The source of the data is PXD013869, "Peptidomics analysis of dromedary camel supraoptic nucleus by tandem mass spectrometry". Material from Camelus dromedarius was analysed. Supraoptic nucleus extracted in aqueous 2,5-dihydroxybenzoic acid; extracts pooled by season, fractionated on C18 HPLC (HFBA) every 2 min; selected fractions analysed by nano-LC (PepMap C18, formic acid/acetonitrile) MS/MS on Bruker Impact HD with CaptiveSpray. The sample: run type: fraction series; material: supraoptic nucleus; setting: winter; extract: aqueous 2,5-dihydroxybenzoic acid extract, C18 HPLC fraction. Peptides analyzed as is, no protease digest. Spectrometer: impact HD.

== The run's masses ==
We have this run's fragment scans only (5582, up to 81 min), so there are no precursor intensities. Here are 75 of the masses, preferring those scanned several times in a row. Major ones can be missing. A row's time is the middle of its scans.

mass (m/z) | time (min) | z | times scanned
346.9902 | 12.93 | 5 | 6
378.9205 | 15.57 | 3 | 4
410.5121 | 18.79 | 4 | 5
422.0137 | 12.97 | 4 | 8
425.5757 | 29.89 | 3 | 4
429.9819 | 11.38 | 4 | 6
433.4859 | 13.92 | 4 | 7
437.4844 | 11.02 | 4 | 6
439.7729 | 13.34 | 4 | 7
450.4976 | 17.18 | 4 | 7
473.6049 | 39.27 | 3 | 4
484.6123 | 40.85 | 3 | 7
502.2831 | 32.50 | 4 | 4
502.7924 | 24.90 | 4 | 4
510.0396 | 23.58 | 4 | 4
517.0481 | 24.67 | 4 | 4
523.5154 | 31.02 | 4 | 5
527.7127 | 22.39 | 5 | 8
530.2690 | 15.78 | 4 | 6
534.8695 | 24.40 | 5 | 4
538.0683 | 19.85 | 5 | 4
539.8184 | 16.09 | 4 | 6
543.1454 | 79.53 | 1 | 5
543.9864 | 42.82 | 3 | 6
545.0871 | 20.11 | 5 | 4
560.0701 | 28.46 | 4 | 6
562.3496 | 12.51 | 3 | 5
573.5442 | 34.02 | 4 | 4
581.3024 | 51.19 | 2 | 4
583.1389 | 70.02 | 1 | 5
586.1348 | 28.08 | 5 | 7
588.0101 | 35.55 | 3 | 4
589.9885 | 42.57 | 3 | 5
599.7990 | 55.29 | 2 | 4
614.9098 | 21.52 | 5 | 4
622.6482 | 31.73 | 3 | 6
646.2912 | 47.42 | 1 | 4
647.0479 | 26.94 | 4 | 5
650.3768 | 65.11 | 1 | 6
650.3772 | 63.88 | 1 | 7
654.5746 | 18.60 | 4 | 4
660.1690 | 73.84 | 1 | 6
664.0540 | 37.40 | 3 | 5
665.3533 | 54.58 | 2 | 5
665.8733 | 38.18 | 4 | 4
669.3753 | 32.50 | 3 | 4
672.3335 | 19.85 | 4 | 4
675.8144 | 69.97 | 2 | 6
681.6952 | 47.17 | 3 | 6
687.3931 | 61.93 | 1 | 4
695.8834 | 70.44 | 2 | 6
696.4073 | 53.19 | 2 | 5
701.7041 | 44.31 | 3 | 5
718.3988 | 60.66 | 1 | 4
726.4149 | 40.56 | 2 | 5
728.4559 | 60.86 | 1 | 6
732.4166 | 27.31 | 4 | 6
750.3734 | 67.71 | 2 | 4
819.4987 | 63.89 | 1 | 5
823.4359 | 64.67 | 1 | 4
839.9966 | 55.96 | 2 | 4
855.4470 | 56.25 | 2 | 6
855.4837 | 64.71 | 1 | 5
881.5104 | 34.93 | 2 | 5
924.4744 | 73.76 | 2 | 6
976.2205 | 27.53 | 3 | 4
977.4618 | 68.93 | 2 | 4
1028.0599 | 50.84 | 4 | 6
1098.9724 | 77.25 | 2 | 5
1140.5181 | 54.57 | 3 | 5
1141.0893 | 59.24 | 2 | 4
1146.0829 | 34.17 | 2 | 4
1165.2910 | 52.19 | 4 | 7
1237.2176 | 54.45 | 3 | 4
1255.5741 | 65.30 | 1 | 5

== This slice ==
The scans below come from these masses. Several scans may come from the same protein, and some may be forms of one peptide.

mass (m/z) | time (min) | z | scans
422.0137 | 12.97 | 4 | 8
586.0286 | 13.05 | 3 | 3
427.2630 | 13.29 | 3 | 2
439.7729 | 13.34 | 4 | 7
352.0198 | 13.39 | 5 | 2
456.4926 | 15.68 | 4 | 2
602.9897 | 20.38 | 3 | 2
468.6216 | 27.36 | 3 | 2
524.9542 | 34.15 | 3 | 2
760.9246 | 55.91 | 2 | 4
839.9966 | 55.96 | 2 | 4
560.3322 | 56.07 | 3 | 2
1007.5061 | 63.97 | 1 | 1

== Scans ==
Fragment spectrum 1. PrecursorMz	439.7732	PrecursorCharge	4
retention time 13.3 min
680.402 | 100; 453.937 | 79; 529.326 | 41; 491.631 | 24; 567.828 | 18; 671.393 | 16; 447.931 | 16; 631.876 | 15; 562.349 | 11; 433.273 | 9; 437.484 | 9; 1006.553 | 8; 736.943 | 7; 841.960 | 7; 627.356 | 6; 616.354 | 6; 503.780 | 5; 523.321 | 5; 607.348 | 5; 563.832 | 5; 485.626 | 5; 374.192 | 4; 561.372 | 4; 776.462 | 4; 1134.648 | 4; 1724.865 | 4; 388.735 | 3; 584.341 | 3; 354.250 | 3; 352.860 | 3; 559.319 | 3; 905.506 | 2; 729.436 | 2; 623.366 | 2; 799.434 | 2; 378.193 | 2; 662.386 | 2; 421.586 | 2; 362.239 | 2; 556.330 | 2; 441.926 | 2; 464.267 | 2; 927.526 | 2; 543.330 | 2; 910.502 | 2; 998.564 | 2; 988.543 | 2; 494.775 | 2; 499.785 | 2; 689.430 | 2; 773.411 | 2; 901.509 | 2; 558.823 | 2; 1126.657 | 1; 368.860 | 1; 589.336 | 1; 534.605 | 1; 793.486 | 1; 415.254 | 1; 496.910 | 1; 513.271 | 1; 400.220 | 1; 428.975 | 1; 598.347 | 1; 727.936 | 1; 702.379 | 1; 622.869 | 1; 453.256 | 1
Assigned peaks:
m/z 354.250: internal-PKK
m/z 362.239: y_3
m/z 388.735: y_7 2+
m/z 421.586: y_11 3+
m/z 433.273: y_4
m/z 453.256: y_8 2+
m/z 453.937: y_12 3+
m/z 491.631: y_13 3+
m/z 494.775: y_9-H2O 2+
m/z 503.780: y_9 2+
m/z 529.326: y_14 3+
m/z 558.823: y_10-H2O 2+
m/z 559.319: y_10-NH3 2+
m/z 561.372: y_5
m/z 562.349: y_15 3+
m/z 567.828: y_10 2+
m/z 584.341: internal-PKKTE
m/z 622.869: y_11-H2O 2+
m/z 623.366: y_11-NH3 2+
m/z 631.876: y_11 2+
m/z 671.393: y_12-H2O 2+
m/z 680.402: y_12 2+
m/z 689.430: y_6
m/z 727.936: y_13-H2O 2+
m/z 736.943: y_13 2+
m/z 776.462: y_7
m/z 793.486: y_14 2+
m/z 905.506: y_8
m/z 988.543: y_9-H2O
m/z 1006.553: y_9
m/z 1134.648: y_10
Suggested sequence: AVLLPKKTESQKAKSK [confident]
From: a variant or close relative of Histone H4 (Cadr_000022263, A0A5N4CQI7)

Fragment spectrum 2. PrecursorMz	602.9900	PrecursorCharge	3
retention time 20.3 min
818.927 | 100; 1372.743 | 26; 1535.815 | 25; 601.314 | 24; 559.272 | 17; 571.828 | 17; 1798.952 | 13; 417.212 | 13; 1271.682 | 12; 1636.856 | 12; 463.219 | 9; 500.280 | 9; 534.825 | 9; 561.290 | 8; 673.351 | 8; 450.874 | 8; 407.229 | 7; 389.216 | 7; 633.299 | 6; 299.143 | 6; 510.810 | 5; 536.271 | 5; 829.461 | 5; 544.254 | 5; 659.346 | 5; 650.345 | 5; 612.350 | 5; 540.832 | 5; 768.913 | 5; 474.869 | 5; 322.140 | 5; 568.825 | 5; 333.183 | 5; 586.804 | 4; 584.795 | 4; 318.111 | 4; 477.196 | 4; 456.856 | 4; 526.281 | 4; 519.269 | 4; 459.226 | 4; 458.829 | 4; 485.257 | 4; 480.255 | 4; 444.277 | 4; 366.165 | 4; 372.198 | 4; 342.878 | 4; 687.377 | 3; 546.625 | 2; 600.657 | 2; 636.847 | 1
Assigned peaks:
m/z 322.140: y_3
m/z 366.165: internal-TYT
m/z 417.212: b_4-H2O
m/z 536.271: b_5
m/z 571.828: y_10 2+
m/z 650.345: y_6
m/z 818.927: y_14 2+
m/z 829.461: b_15 2+
m/z 1271.682: y_11
m/z 1372.743: y_12
m/z 1535.815: y_13
m/z 1636.856: y_14
Suggested sequence: AVTYTEHAKRKTVTAM [confident]
From: Histone H4 (Cadr_000022263, A0A5N4CQI7)

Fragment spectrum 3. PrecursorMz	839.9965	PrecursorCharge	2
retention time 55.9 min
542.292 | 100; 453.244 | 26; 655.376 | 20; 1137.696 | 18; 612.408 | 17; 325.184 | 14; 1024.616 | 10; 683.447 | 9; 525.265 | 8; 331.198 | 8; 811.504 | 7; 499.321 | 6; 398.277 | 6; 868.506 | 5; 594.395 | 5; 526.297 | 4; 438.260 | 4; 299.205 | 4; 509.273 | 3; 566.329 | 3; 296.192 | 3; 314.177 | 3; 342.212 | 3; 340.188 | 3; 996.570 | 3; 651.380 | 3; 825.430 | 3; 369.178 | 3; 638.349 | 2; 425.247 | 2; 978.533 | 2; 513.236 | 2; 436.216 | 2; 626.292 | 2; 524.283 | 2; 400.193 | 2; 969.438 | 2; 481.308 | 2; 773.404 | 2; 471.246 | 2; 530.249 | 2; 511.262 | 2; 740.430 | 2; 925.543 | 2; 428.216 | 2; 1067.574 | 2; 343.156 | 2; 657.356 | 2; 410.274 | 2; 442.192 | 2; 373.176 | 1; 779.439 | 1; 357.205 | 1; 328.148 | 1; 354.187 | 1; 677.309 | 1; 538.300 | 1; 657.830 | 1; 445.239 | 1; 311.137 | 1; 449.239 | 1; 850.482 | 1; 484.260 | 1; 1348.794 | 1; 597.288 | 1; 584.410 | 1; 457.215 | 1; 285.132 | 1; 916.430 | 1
Assigned peaks:
m/z 299.205: b_3
m/z 325.184: internal-LPN
m/z 331.198: y_3
m/z 398.277: b_4
m/z 428.216: y_4-NH3
m/z 445.239: y_4
m/z 453.244: internal-PNIQ
m/z 481.308: b_5-H2O
m/z 499.321: b_5
m/z 525.265: y_5-NH3
m/z 542.292: y_5
m/z 584.410: a_6
m/z 594.395: b_6-H2O
m/z 612.408: b_6
m/z 638.349: y_6-NH3
m/z 655.376: y_6
m/z 683.447: b_7
m/z 811.504: b_8
m/z 925.543: b_10
m/z 1024.616: b_11
m/z 1067.574: y_11
m/z 1137.696: b_12
m/z 1348.794: b_14
Suggested sequence: LGKVTIAQGGVLPNIQA [confident]
From: Histone H4 (Cadr_000022263, A0A5N4CQI7)

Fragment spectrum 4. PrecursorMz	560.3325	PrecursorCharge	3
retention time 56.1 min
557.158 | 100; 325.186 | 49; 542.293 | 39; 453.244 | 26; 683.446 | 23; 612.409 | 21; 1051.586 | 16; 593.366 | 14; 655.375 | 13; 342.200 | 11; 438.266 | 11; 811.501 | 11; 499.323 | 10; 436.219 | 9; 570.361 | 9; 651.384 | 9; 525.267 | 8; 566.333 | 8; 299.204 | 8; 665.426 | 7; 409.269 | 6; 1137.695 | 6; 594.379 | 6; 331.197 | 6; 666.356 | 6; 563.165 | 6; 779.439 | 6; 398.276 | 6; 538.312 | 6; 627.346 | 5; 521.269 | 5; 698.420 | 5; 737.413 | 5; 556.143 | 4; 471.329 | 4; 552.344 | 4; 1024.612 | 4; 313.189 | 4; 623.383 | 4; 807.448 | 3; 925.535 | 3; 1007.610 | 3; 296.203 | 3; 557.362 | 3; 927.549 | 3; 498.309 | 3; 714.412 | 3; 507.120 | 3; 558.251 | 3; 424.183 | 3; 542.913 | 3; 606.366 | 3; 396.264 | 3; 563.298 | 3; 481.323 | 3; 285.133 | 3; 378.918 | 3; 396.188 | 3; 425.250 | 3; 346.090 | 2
The same neutral mass as scan 3, in a different charge state and at about the same time. The peaks in common include that scan's b_7, b_8, b_10, b_11, b_12, y_3, y_5 and y_6.
Assigned peaks:
m/z 299.204: b_3
m/z 313.189: y_3-H2O
m/z 325.186: internal-LPN
m/z 331.197: y_3
m/z 398.276: b_4
m/z 453.244: internal-PNIQ
m/z 471.329: a_5
m/z 499.323: b_5
m/z 525.267: y_5-NH3
m/z 542.293: y_5
m/z 612.409: b_6
m/z 655.375: y_6
m/z 665.426: b_7-H2O
m/z 683.446: b_7
m/z 737.413: y_7-NH3
m/z 811.501: b_8
m/z 925.535: b_10
m/z 1024.612: b_11
m/z 1137.695: b_12
Suggested sequence: LGKVTIAQGGVLPNIQA [confident]
From: Histone H4 (Cadr_000022263, A0A5N4CQI7)

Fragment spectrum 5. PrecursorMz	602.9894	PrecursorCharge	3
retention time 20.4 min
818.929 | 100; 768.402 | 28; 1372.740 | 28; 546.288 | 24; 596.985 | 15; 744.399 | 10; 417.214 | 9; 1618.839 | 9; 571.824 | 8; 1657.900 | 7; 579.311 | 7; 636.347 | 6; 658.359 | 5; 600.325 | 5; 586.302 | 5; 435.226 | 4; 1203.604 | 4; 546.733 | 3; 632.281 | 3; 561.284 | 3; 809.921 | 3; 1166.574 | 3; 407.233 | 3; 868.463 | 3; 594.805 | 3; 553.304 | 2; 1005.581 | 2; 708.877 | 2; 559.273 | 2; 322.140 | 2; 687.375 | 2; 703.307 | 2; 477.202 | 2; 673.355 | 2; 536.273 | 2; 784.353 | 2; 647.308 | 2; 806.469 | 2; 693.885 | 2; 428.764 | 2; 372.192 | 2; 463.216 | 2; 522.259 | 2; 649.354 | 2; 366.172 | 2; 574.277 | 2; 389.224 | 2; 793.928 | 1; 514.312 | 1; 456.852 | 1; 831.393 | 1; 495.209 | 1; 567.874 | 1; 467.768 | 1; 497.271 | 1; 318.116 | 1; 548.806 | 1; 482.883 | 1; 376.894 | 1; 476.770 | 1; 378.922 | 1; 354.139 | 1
The same precursor as scan 2 and at about the same time. Shared peaks include that scan's b_5, y_3, y_10 2+, y_12 and y_14 2+.
Assigned peaks:
m/z 322.140: y_3
m/z 417.214: b_4-H2O
m/z 435.226: b_4
m/z 495.209: internal-TYTE
m/z 522.259: y_5
m/z 536.273: b_5
m/z 546.288: y_14 3+
m/z 571.824: y_10 2+
m/z 579.311: b_10 2+
m/z 596.985: p-H2O 3+
m/z 636.347: y_11 2+
m/z 647.308: b_6-H2O
m/z 693.885: b_12 2+
m/z 768.402: y_13 2+
m/z 784.353: b_7-H2O
m/z 793.928: b_14 2+
m/z 806.469: y_7
m/z 809.921: y_14-H2O 2+
m/z 818.929: y_14 2+
m/z 868.463: y_15 2+
m/z 1005.581: y_9
m/z 1372.740: y_12
m/z 1618.839: y_14-H2O
m/z 1657.900: b_15
Suggested sequence: AVTYTEHAKRKTVTAM [confident]
From: Histone H4 (Cadr_000022263, A0A5N4CQI7)

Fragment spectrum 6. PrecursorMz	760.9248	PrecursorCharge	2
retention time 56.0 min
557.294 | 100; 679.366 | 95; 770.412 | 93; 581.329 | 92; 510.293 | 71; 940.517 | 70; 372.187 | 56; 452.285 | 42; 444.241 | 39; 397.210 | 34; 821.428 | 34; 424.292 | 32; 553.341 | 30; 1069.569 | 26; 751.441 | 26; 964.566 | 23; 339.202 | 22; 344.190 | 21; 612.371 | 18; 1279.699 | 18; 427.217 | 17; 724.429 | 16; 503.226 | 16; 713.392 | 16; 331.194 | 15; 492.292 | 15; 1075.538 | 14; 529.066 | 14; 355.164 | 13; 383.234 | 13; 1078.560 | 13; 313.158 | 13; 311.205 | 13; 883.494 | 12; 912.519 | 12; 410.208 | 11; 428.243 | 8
Assigned peaks:
m/z 311.205: a_4
m/z 331.194: y_3
m/z 339.202: b_4
m/z 397.210: internal-PLEG
m/z 424.292: a_5
m/z 452.285: b_5
m/z 510.293: internal-PLEGI
m/z 557.294: y_5
m/z 581.329: b_6
m/z 713.392: y_6
m/z 751.441: b_8
m/z 770.412: y_7
m/z 883.494: y_8
m/z 940.517: y_9
m/z 964.566: b_10
m/z 1069.569: y_10
m/z 1279.699: y_12
Suggested sequence: GLAPLEGIGRPEQAL [confident]
From: Agouti-related protein (Cadr_000011259, A0A5N4DUM5)

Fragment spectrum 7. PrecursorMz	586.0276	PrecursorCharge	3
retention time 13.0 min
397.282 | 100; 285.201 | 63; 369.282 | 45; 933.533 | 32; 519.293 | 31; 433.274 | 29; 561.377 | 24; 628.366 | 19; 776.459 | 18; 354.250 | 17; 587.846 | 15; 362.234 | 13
Same neutral mass as scan 1, at another charge and at about the same time. Shared peaks include that scan's y_3, y_4, y_5 and y_7.
Assigned peaks:
m/z 354.250: internal-PKK
m/z 362.234: y_3
m/z 369.282: a_4
m/z 397.282: b_4
m/z 433.274: y_4
m/z 561.377: y_5
m/z 776.459: y_7
Suggested sequence: AVLLPKKTESQKAKSK [probable]
From: a variant or close relative of Histone H4 (Cadr_000022263, A0A5N4CQI7)

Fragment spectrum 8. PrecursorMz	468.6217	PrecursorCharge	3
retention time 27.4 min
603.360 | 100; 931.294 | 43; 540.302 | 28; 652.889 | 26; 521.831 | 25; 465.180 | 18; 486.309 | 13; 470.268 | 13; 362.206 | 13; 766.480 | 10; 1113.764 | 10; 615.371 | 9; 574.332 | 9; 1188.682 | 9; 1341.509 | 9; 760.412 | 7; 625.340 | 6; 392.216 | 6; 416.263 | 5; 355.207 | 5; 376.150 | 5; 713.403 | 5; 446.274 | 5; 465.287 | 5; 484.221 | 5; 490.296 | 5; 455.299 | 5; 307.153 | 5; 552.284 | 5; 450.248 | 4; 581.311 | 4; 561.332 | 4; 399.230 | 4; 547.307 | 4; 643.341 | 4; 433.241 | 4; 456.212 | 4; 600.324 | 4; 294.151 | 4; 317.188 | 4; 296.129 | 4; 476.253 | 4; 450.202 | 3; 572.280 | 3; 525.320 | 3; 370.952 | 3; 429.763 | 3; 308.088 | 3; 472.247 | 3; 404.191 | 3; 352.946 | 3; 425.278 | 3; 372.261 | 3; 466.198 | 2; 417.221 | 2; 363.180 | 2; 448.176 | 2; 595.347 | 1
Assigned peaks:
m/z 362.206: b_3
m/z 429.763: y_7 2+
m/z 433.241: b_4
m/z 446.274: y_4
m/z 486.309: y_8 2+
m/z 521.831: y_9 2+
m/z 574.332: y_5
m/z 603.360: y_10 2+
m/z 652.889: y_11 2+
m/z 713.403: y_6-NH3
m/z 1188.682: y_10-NH3
Suggested sequence: VVYALKRQGRTL [confident]
From: Histone H4 (Cadr_000022263, A0A5N4CQI7)

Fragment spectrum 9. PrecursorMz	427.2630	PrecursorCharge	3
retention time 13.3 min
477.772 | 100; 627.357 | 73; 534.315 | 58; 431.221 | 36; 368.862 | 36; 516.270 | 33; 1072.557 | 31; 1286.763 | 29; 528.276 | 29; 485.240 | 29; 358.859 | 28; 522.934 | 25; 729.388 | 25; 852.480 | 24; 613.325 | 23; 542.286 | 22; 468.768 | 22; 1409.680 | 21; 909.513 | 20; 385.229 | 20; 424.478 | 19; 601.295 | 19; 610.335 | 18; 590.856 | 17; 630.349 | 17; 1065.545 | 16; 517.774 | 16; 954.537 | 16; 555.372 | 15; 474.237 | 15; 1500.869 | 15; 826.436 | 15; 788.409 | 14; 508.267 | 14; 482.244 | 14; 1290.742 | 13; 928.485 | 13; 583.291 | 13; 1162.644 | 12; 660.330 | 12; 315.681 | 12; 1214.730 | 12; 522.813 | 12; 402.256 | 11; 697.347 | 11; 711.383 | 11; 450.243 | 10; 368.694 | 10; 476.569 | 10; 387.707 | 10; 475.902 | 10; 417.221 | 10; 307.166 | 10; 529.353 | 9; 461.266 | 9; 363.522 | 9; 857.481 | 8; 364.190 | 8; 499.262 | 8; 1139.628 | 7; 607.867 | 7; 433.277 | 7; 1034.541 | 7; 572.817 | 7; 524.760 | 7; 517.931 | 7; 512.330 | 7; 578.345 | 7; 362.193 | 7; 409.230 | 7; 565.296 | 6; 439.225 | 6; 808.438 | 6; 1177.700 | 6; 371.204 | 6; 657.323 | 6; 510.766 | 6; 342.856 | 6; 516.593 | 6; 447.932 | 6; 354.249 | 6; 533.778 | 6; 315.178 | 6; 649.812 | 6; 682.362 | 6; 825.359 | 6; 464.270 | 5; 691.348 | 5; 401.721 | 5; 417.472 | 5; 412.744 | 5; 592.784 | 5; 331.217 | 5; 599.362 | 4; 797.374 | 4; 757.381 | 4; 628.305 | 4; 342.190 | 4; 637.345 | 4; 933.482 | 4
Assigned peaks:
m/z 354.249: internal-PKK
m/z 371.204: y_3
m/z 468.768: y_8-H2O 2+
m/z 477.772: y_8 2+
m/z 534.315: y_9 2+
m/z 590.856: y_10 2+
m/z 601.295: y_5
m/z 711.383: y_6-H2O
m/z 729.388: y_6
m/z 857.481: y_7
m/z 954.537: y_8
Suggested sequence: VLLPKKTESHK [confident]
From: a variant or close relative of Histone H4 (Cadr_000022263, A0A5N4CQI7)

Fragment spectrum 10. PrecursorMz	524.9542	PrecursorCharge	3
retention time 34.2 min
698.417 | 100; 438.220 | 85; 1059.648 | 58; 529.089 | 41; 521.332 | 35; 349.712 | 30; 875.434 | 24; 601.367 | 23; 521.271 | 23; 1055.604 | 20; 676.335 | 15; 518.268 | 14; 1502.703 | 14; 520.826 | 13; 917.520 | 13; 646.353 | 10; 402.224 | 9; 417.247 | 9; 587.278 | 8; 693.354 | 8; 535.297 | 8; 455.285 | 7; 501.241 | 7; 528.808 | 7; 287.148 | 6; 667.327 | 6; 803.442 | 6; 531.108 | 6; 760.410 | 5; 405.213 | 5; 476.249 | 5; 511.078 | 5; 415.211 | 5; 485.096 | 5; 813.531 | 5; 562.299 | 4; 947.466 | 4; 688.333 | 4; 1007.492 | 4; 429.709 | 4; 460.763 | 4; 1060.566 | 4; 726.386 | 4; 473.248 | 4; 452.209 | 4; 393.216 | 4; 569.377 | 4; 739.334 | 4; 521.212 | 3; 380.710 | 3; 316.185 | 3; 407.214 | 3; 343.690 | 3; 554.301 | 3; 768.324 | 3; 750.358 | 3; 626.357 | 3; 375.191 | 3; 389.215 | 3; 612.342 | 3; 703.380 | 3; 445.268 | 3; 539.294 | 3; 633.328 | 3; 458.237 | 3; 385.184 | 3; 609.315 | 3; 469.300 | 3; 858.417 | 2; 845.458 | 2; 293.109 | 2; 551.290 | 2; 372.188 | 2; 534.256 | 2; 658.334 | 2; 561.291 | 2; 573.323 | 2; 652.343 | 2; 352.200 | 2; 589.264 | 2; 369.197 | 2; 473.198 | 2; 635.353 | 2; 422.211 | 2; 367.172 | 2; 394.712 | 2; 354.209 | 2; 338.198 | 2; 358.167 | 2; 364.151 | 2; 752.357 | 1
Assigned peaks:
m/z 287.148: b_2-NH3
m/z 343.690: b_6-NH3 2+
m/z 349.712: y_6 2+
m/z 352.200: b_6 2+
m/z 372.188: b_7-NH3 2+
m/z 380.710: b_7 2+
m/z 417.247: y_3
m/z 429.709: b_8-NH3 2+
m/z 438.220: b_8 2+
m/z 501.241: b_4-NH3
m/z 518.268: b_4
m/z 601.367: y_5
m/z 626.357: b_12-H2O 2+
m/z 635.353: b_12 2+
m/z 698.417: y_6
m/z 703.380: b_6
m/z 760.410: b_7
m/z 858.417: b_8-NH3
m/z 875.434: b_8
m/z 1055.604: y_10
Suggested sequence: FRVDKGGDPALIRE [confident]
From: Serine--tRNA ligase, cytoplasmic (Cadr_000010851, A0A5N4DTB6)

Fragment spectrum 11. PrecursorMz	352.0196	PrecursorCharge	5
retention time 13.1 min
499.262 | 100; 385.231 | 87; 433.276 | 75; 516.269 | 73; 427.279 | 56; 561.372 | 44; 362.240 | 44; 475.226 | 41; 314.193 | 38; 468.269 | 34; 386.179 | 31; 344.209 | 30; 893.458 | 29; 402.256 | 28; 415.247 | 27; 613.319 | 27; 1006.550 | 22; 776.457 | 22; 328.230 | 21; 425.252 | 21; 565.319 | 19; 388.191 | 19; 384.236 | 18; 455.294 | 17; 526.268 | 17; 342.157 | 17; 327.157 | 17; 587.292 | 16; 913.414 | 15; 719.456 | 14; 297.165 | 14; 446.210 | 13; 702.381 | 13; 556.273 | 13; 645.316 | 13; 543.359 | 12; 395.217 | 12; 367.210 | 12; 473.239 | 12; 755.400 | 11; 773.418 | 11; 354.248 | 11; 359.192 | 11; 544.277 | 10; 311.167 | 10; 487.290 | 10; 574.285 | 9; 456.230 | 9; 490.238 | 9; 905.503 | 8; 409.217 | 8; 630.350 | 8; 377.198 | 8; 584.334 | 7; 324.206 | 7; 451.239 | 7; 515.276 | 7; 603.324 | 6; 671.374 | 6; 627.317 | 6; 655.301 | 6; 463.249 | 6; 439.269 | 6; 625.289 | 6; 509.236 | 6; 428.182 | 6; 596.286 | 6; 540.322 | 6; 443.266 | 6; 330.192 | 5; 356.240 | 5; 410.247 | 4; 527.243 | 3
Same neutral mass as scan 7, in a different charge state and at about the same time. Shared peaks include that scan's y_3, y_4, y_5 and y_7.
Assigned peaks:
m/z 362.240: y_3
m/z 433.276: y_4
m/z 543.359: y_5-H2O
m/z 561.372: y_5
m/z 776.457: y_7
m/z 905.503: y_8
m/z 1006.550: y_9
Suggested sequence: AVLLPKKTESQKAKSK [probable]
From: a variant or close relative of Histone H4 (Cadr_000022263, A0A5N4CQI7)

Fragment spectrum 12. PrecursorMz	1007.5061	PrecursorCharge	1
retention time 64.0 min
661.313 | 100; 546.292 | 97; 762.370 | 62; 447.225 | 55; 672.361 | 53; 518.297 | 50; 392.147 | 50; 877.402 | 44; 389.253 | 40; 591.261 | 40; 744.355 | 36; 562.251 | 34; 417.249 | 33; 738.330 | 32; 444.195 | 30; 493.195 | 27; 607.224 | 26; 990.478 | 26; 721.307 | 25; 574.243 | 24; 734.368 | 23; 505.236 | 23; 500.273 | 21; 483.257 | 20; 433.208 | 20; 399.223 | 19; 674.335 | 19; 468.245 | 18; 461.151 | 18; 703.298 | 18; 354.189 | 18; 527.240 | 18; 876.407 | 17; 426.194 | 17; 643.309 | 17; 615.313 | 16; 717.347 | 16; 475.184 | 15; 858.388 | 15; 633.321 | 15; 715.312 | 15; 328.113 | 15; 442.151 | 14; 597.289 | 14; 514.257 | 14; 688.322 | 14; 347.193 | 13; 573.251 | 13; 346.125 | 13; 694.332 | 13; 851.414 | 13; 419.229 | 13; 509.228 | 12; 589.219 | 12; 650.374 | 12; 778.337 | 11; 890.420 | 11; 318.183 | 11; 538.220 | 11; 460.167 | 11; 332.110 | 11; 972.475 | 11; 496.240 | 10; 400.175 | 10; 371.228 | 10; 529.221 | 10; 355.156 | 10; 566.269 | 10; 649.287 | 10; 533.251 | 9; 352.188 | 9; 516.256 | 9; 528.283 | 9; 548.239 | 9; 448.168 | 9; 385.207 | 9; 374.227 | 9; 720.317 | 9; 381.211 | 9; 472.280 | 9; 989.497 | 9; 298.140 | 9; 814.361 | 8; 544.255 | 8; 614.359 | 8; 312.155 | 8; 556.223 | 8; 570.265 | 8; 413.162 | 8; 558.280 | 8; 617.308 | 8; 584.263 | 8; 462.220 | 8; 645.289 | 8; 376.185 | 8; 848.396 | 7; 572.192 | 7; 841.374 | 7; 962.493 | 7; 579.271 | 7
Assigned peaks:
m/z 318.183: internal-GLF
m/z 328.113: internal-EDT-H2O
m/z 346.125: internal-EDT
m/z 347.193: y_3
m/z 389.253: a_4
m/z 392.147: internal-FED
m/z 417.249: b_4
m/z 447.225: internal-GLFE
m/z 460.167: internal-EDTN
m/z 462.220: y_4
m/z 493.195: internal-FEDT
m/z 518.297: a_5
m/z 528.283: b_5-H2O
m/z 546.292: b_5
m/z 573.251: y_5-H2O
m/z 591.261: y_5
m/z 633.321: a_6
m/z 643.309: b_6-H2O
m/z 661.313: b_6
m/z 720.317: y_6-H2O
m/z 721.307: y_6-NH3
m/z 734.368: a_7
m/z 738.330: y_6
m/z 744.355: b_7-H2O
m/z 762.370: b_7
m/z 851.414: y_7
m/z 876.407: b_8
m/z 890.420: y_8-H2O
m/z 989.497: p-H2O
m/z 990.478: p-NH3
Suggested sequence: VGLFEDTNL [confident]
From: a variant or close relative of Histone H4 (Cadr_000022263, A0A5N4CQI7)

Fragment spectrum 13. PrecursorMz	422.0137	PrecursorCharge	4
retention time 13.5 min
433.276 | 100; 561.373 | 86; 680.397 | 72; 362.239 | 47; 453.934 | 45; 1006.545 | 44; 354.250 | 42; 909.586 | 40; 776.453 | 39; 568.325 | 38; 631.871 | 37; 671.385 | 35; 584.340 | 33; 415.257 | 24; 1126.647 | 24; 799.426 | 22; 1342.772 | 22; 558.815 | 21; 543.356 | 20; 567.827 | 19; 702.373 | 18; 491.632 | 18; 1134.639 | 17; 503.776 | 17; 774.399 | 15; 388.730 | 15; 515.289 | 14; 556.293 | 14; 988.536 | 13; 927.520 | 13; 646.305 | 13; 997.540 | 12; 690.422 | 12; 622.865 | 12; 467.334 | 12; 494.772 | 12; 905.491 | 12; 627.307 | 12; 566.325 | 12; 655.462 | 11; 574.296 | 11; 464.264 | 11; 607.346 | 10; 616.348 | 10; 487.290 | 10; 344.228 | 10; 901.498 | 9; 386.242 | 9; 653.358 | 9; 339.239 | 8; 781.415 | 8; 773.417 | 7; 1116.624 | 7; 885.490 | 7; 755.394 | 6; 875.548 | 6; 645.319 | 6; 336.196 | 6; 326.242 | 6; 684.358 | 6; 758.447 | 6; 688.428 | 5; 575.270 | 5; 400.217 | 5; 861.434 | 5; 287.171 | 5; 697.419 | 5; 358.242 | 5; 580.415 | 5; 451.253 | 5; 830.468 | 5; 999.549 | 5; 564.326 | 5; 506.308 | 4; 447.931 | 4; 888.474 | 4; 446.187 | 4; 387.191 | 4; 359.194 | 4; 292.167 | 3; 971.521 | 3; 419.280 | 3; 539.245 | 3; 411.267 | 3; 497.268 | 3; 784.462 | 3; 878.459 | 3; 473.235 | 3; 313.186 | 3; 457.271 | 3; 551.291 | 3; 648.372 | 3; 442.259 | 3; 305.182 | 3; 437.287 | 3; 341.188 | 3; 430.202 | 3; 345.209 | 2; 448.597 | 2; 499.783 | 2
Against scan 7, this peptide measures about 71.04 Da lighter. The peaks in common include scan 7's y_3, y_4, y_5 and y_7. Moved by the same mass: scan 7's b_4 to 326.242 (b_3 here).
Assigned peaks:
m/z 287.171: internal-AKS
m/z 326.242: b_3
m/z 339.239: internal-LPK
m/z 344.228: y_3-H2O
m/z 345.209: y_3-NH3
m/z 354.250: internal-PKK
m/z 358.242: internal-KKT
m/z 362.239: y_3
m/z 388.730: y_7 2+
m/z 415.257: y_4-H2O
m/z 433.276: y_4
m/z 446.187: internal-TESQ
m/z 453.934: y_12 3+
m/z 467.334: internal-LPKK
m/z 473.235: internal-ESQK
m/z 491.632: y_13 3+
m/z 494.772: y_9-H2O 2+
m/z 503.776: y_9 2+
m/z 543.356: y_5-H2O
m/z 558.815: y_10-H2O 2+
m/z 561.373: y_5
m/z 567.827: y_10 2+
m/z 584.340: internal-PKKTE
m/z 622.865: y_11-H2O 2+
m/z 631.871: y_11 2+
m/z 671.385: y_12-H2O 2+
m/z 680.397: y_12 2+
m/z 758.447: y_7-H2O
m/z 776.453: y_7
m/z 784.462: y_14-H2O 2+
m/z 888.474: y_8-NH3
m/z 905.491: y_8
m/z 909.586: b_8
m/z 988.536: y_9-H2O
m/z 1006.545: y_9
m/z 1116.624: y_10-H2O
m/z 1134.639: y_10
m/z 1342.772: y_12-NH3
Suggested sequence: VLLPKKTESQKAKSK [confident]
From: a variant or close relative of Histone H4 (Cadr_000022263, A0A5N4CQI7)

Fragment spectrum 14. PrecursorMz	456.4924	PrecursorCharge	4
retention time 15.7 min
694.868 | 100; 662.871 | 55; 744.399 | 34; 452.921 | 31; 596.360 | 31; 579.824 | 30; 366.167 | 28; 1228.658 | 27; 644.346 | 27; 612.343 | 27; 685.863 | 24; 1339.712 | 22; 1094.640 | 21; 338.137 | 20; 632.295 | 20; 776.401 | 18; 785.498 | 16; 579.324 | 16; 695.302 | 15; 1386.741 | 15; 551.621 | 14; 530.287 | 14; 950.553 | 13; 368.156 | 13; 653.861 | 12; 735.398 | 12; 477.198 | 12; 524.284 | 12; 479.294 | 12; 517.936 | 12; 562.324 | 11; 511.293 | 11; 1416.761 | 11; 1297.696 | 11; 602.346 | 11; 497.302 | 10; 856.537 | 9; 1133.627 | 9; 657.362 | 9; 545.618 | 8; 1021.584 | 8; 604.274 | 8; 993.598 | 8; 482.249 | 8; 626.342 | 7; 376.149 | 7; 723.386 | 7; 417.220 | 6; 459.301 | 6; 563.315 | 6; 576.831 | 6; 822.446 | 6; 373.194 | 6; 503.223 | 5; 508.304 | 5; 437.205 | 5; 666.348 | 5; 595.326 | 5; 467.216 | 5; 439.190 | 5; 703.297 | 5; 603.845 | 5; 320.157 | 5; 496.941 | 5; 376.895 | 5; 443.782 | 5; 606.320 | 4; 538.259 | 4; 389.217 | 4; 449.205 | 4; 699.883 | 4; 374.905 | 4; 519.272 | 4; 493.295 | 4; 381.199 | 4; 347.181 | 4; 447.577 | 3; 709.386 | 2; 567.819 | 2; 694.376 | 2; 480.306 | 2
Compared with scan 2, the neutral mass is about 15.99 Da heavier. Shifted by that mass, divided by the ion's charge: scan 2's y_3 to 338.137, y_6 to 666.348, y_10 2+ to 579.824.
Assigned peaks:
m/z 338.137: y_3
m/z 366.167: internal-TYT
m/z 368.156: internal-TEH
m/z 417.220: b_4-H2O
m/z 437.205: y_4
m/z 439.190: internal-TEHA
m/z 479.294: y_9-CH4SO 2+
m/z 493.295: internal-HAKR
m/z 511.293: y_9 2+
m/z 517.936: y_13 3+
m/z 538.259: y_5
m/z 551.621: y_14 3+
m/z 579.824: y_10 2+
m/z 602.346: y_6-CH4SO
m/z 612.343: y_11-CH4SO 2+
m/z 644.346: y_11 2+
m/z 662.871: y_12-CH4SO 2+
m/z 666.348: y_6
m/z 685.863: y_12-H2O 2+
m/z 694.868: y_12 2+
m/z 744.399: y_13-CH4SO 2+
m/z 776.401: y_13 2+
m/z 822.446: y_7
m/z 950.553: y_8
m/z 1021.584: y_9
m/z 1094.640: y_10-CH4SO
m/z 1386.741: b_12
Suggested sequence: AVTYTEHAKRKTVTAM(ox) [confident]
From: Histone H4 (Cadr_000022263, A0A5N4CQI7)

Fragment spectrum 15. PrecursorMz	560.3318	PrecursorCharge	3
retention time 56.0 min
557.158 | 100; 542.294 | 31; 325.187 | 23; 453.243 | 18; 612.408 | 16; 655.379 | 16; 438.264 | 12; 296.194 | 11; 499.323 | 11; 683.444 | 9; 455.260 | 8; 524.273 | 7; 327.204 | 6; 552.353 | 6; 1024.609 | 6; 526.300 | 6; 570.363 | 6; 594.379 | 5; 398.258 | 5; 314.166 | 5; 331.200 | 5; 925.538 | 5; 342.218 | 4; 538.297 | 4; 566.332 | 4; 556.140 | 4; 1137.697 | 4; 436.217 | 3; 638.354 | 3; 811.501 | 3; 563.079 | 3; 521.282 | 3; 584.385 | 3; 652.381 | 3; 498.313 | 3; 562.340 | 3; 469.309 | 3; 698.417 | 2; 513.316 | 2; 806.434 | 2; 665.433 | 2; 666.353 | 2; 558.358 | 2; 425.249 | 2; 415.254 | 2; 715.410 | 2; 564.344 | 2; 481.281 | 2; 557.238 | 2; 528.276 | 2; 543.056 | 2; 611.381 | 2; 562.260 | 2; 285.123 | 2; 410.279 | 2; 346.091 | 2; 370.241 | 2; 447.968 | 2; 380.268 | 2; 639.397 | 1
Same precursor as scan 4 and at about the same time. Shared peaks include that scan's b_7, b_8, b_10, b_11, b_12, y_3, y_5 and y_6.
Assigned peaks:
m/z 314.166: y_3-NH3
m/z 325.187: internal-LPN
m/z 327.204: internal-GGVL
m/z 331.200: y_3
m/z 380.268: b_4-H2O
m/z 453.243: internal-PNIQ
m/z 499.323: b_5
m/z 542.294: y_5
m/z 612.408: b_6
m/z 638.354: y_6-NH3
m/z 655.379: y_6
m/z 665.433: b_7-H2O
m/z 683.444: b_7
m/z 811.501: b_8
m/z 925.538: b_10
m/z 1024.609: b_11
m/z 1137.697: b_12
Suggested sequence: LGKVTIAQGGVLPNIQA [confident]
From: Histone H4 (Cadr_000022263, A0A5N4CQI7)

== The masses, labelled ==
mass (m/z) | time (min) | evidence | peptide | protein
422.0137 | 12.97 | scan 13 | VLLPKKTESQKAKSK | a variant or close relative of Histone H4 (A0A5N4CQI7)
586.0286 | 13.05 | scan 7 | AVLLPKKTESQKAKSK | a variant or close relative of Histone H4 (A0A5N4CQI7)
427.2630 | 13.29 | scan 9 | VLLPKKTESHK | a variant or close relative of Histone H4 (A0A5N4CQI7)
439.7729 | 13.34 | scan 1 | AVLLPKKTESQKAKSK | a variant or close relative of Histone H4 (A0A5N4CQI7)
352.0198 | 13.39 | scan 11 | AVLLPKKTESQKAKSK | a variant or close relative of Histone H4 (A0A5N4CQI7)
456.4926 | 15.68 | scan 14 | AVTYTEHAKRKTVTAM(ox) | Histone H4 (A0A5N4CQI7)
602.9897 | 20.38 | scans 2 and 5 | AVTYTEHAKRKTVTAM | Histone H4 (A0A5N4CQI7)
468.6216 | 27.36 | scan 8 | VVYALKRQGRTL | Histone H4 (A0A5N4CQI7)
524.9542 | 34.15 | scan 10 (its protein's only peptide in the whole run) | FRVDKGGDPALIRE | Serine--tRNA ligase, cytoplasmic (A0A5N4DTB6) (rests on one peptide)
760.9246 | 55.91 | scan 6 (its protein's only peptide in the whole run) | GLAPLEGIGRPEQAL | Agouti-related protein (A0A5N4DUM5) (rests on one peptide)
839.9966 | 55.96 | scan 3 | LGKVTIAQGGVLPNIQA | Histone H4 (A0A5N4CQI7)
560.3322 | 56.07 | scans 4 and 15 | LGKVTIAQGGVLPNIQA | Histone H4 (A0A5N4CQI7)
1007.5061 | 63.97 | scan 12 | VGLFEDTNL | a variant or close relative of Histone H4 (A0A5N4CQI7)

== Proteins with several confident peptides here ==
- Scans 1, 2, 3, 4, 5, 7, 8, 9, 11, 12, 13, 14 and 15: 7 peptides of Histone H4 (Cadr_000022263, A0A5N4CQI7) or of its close relatives.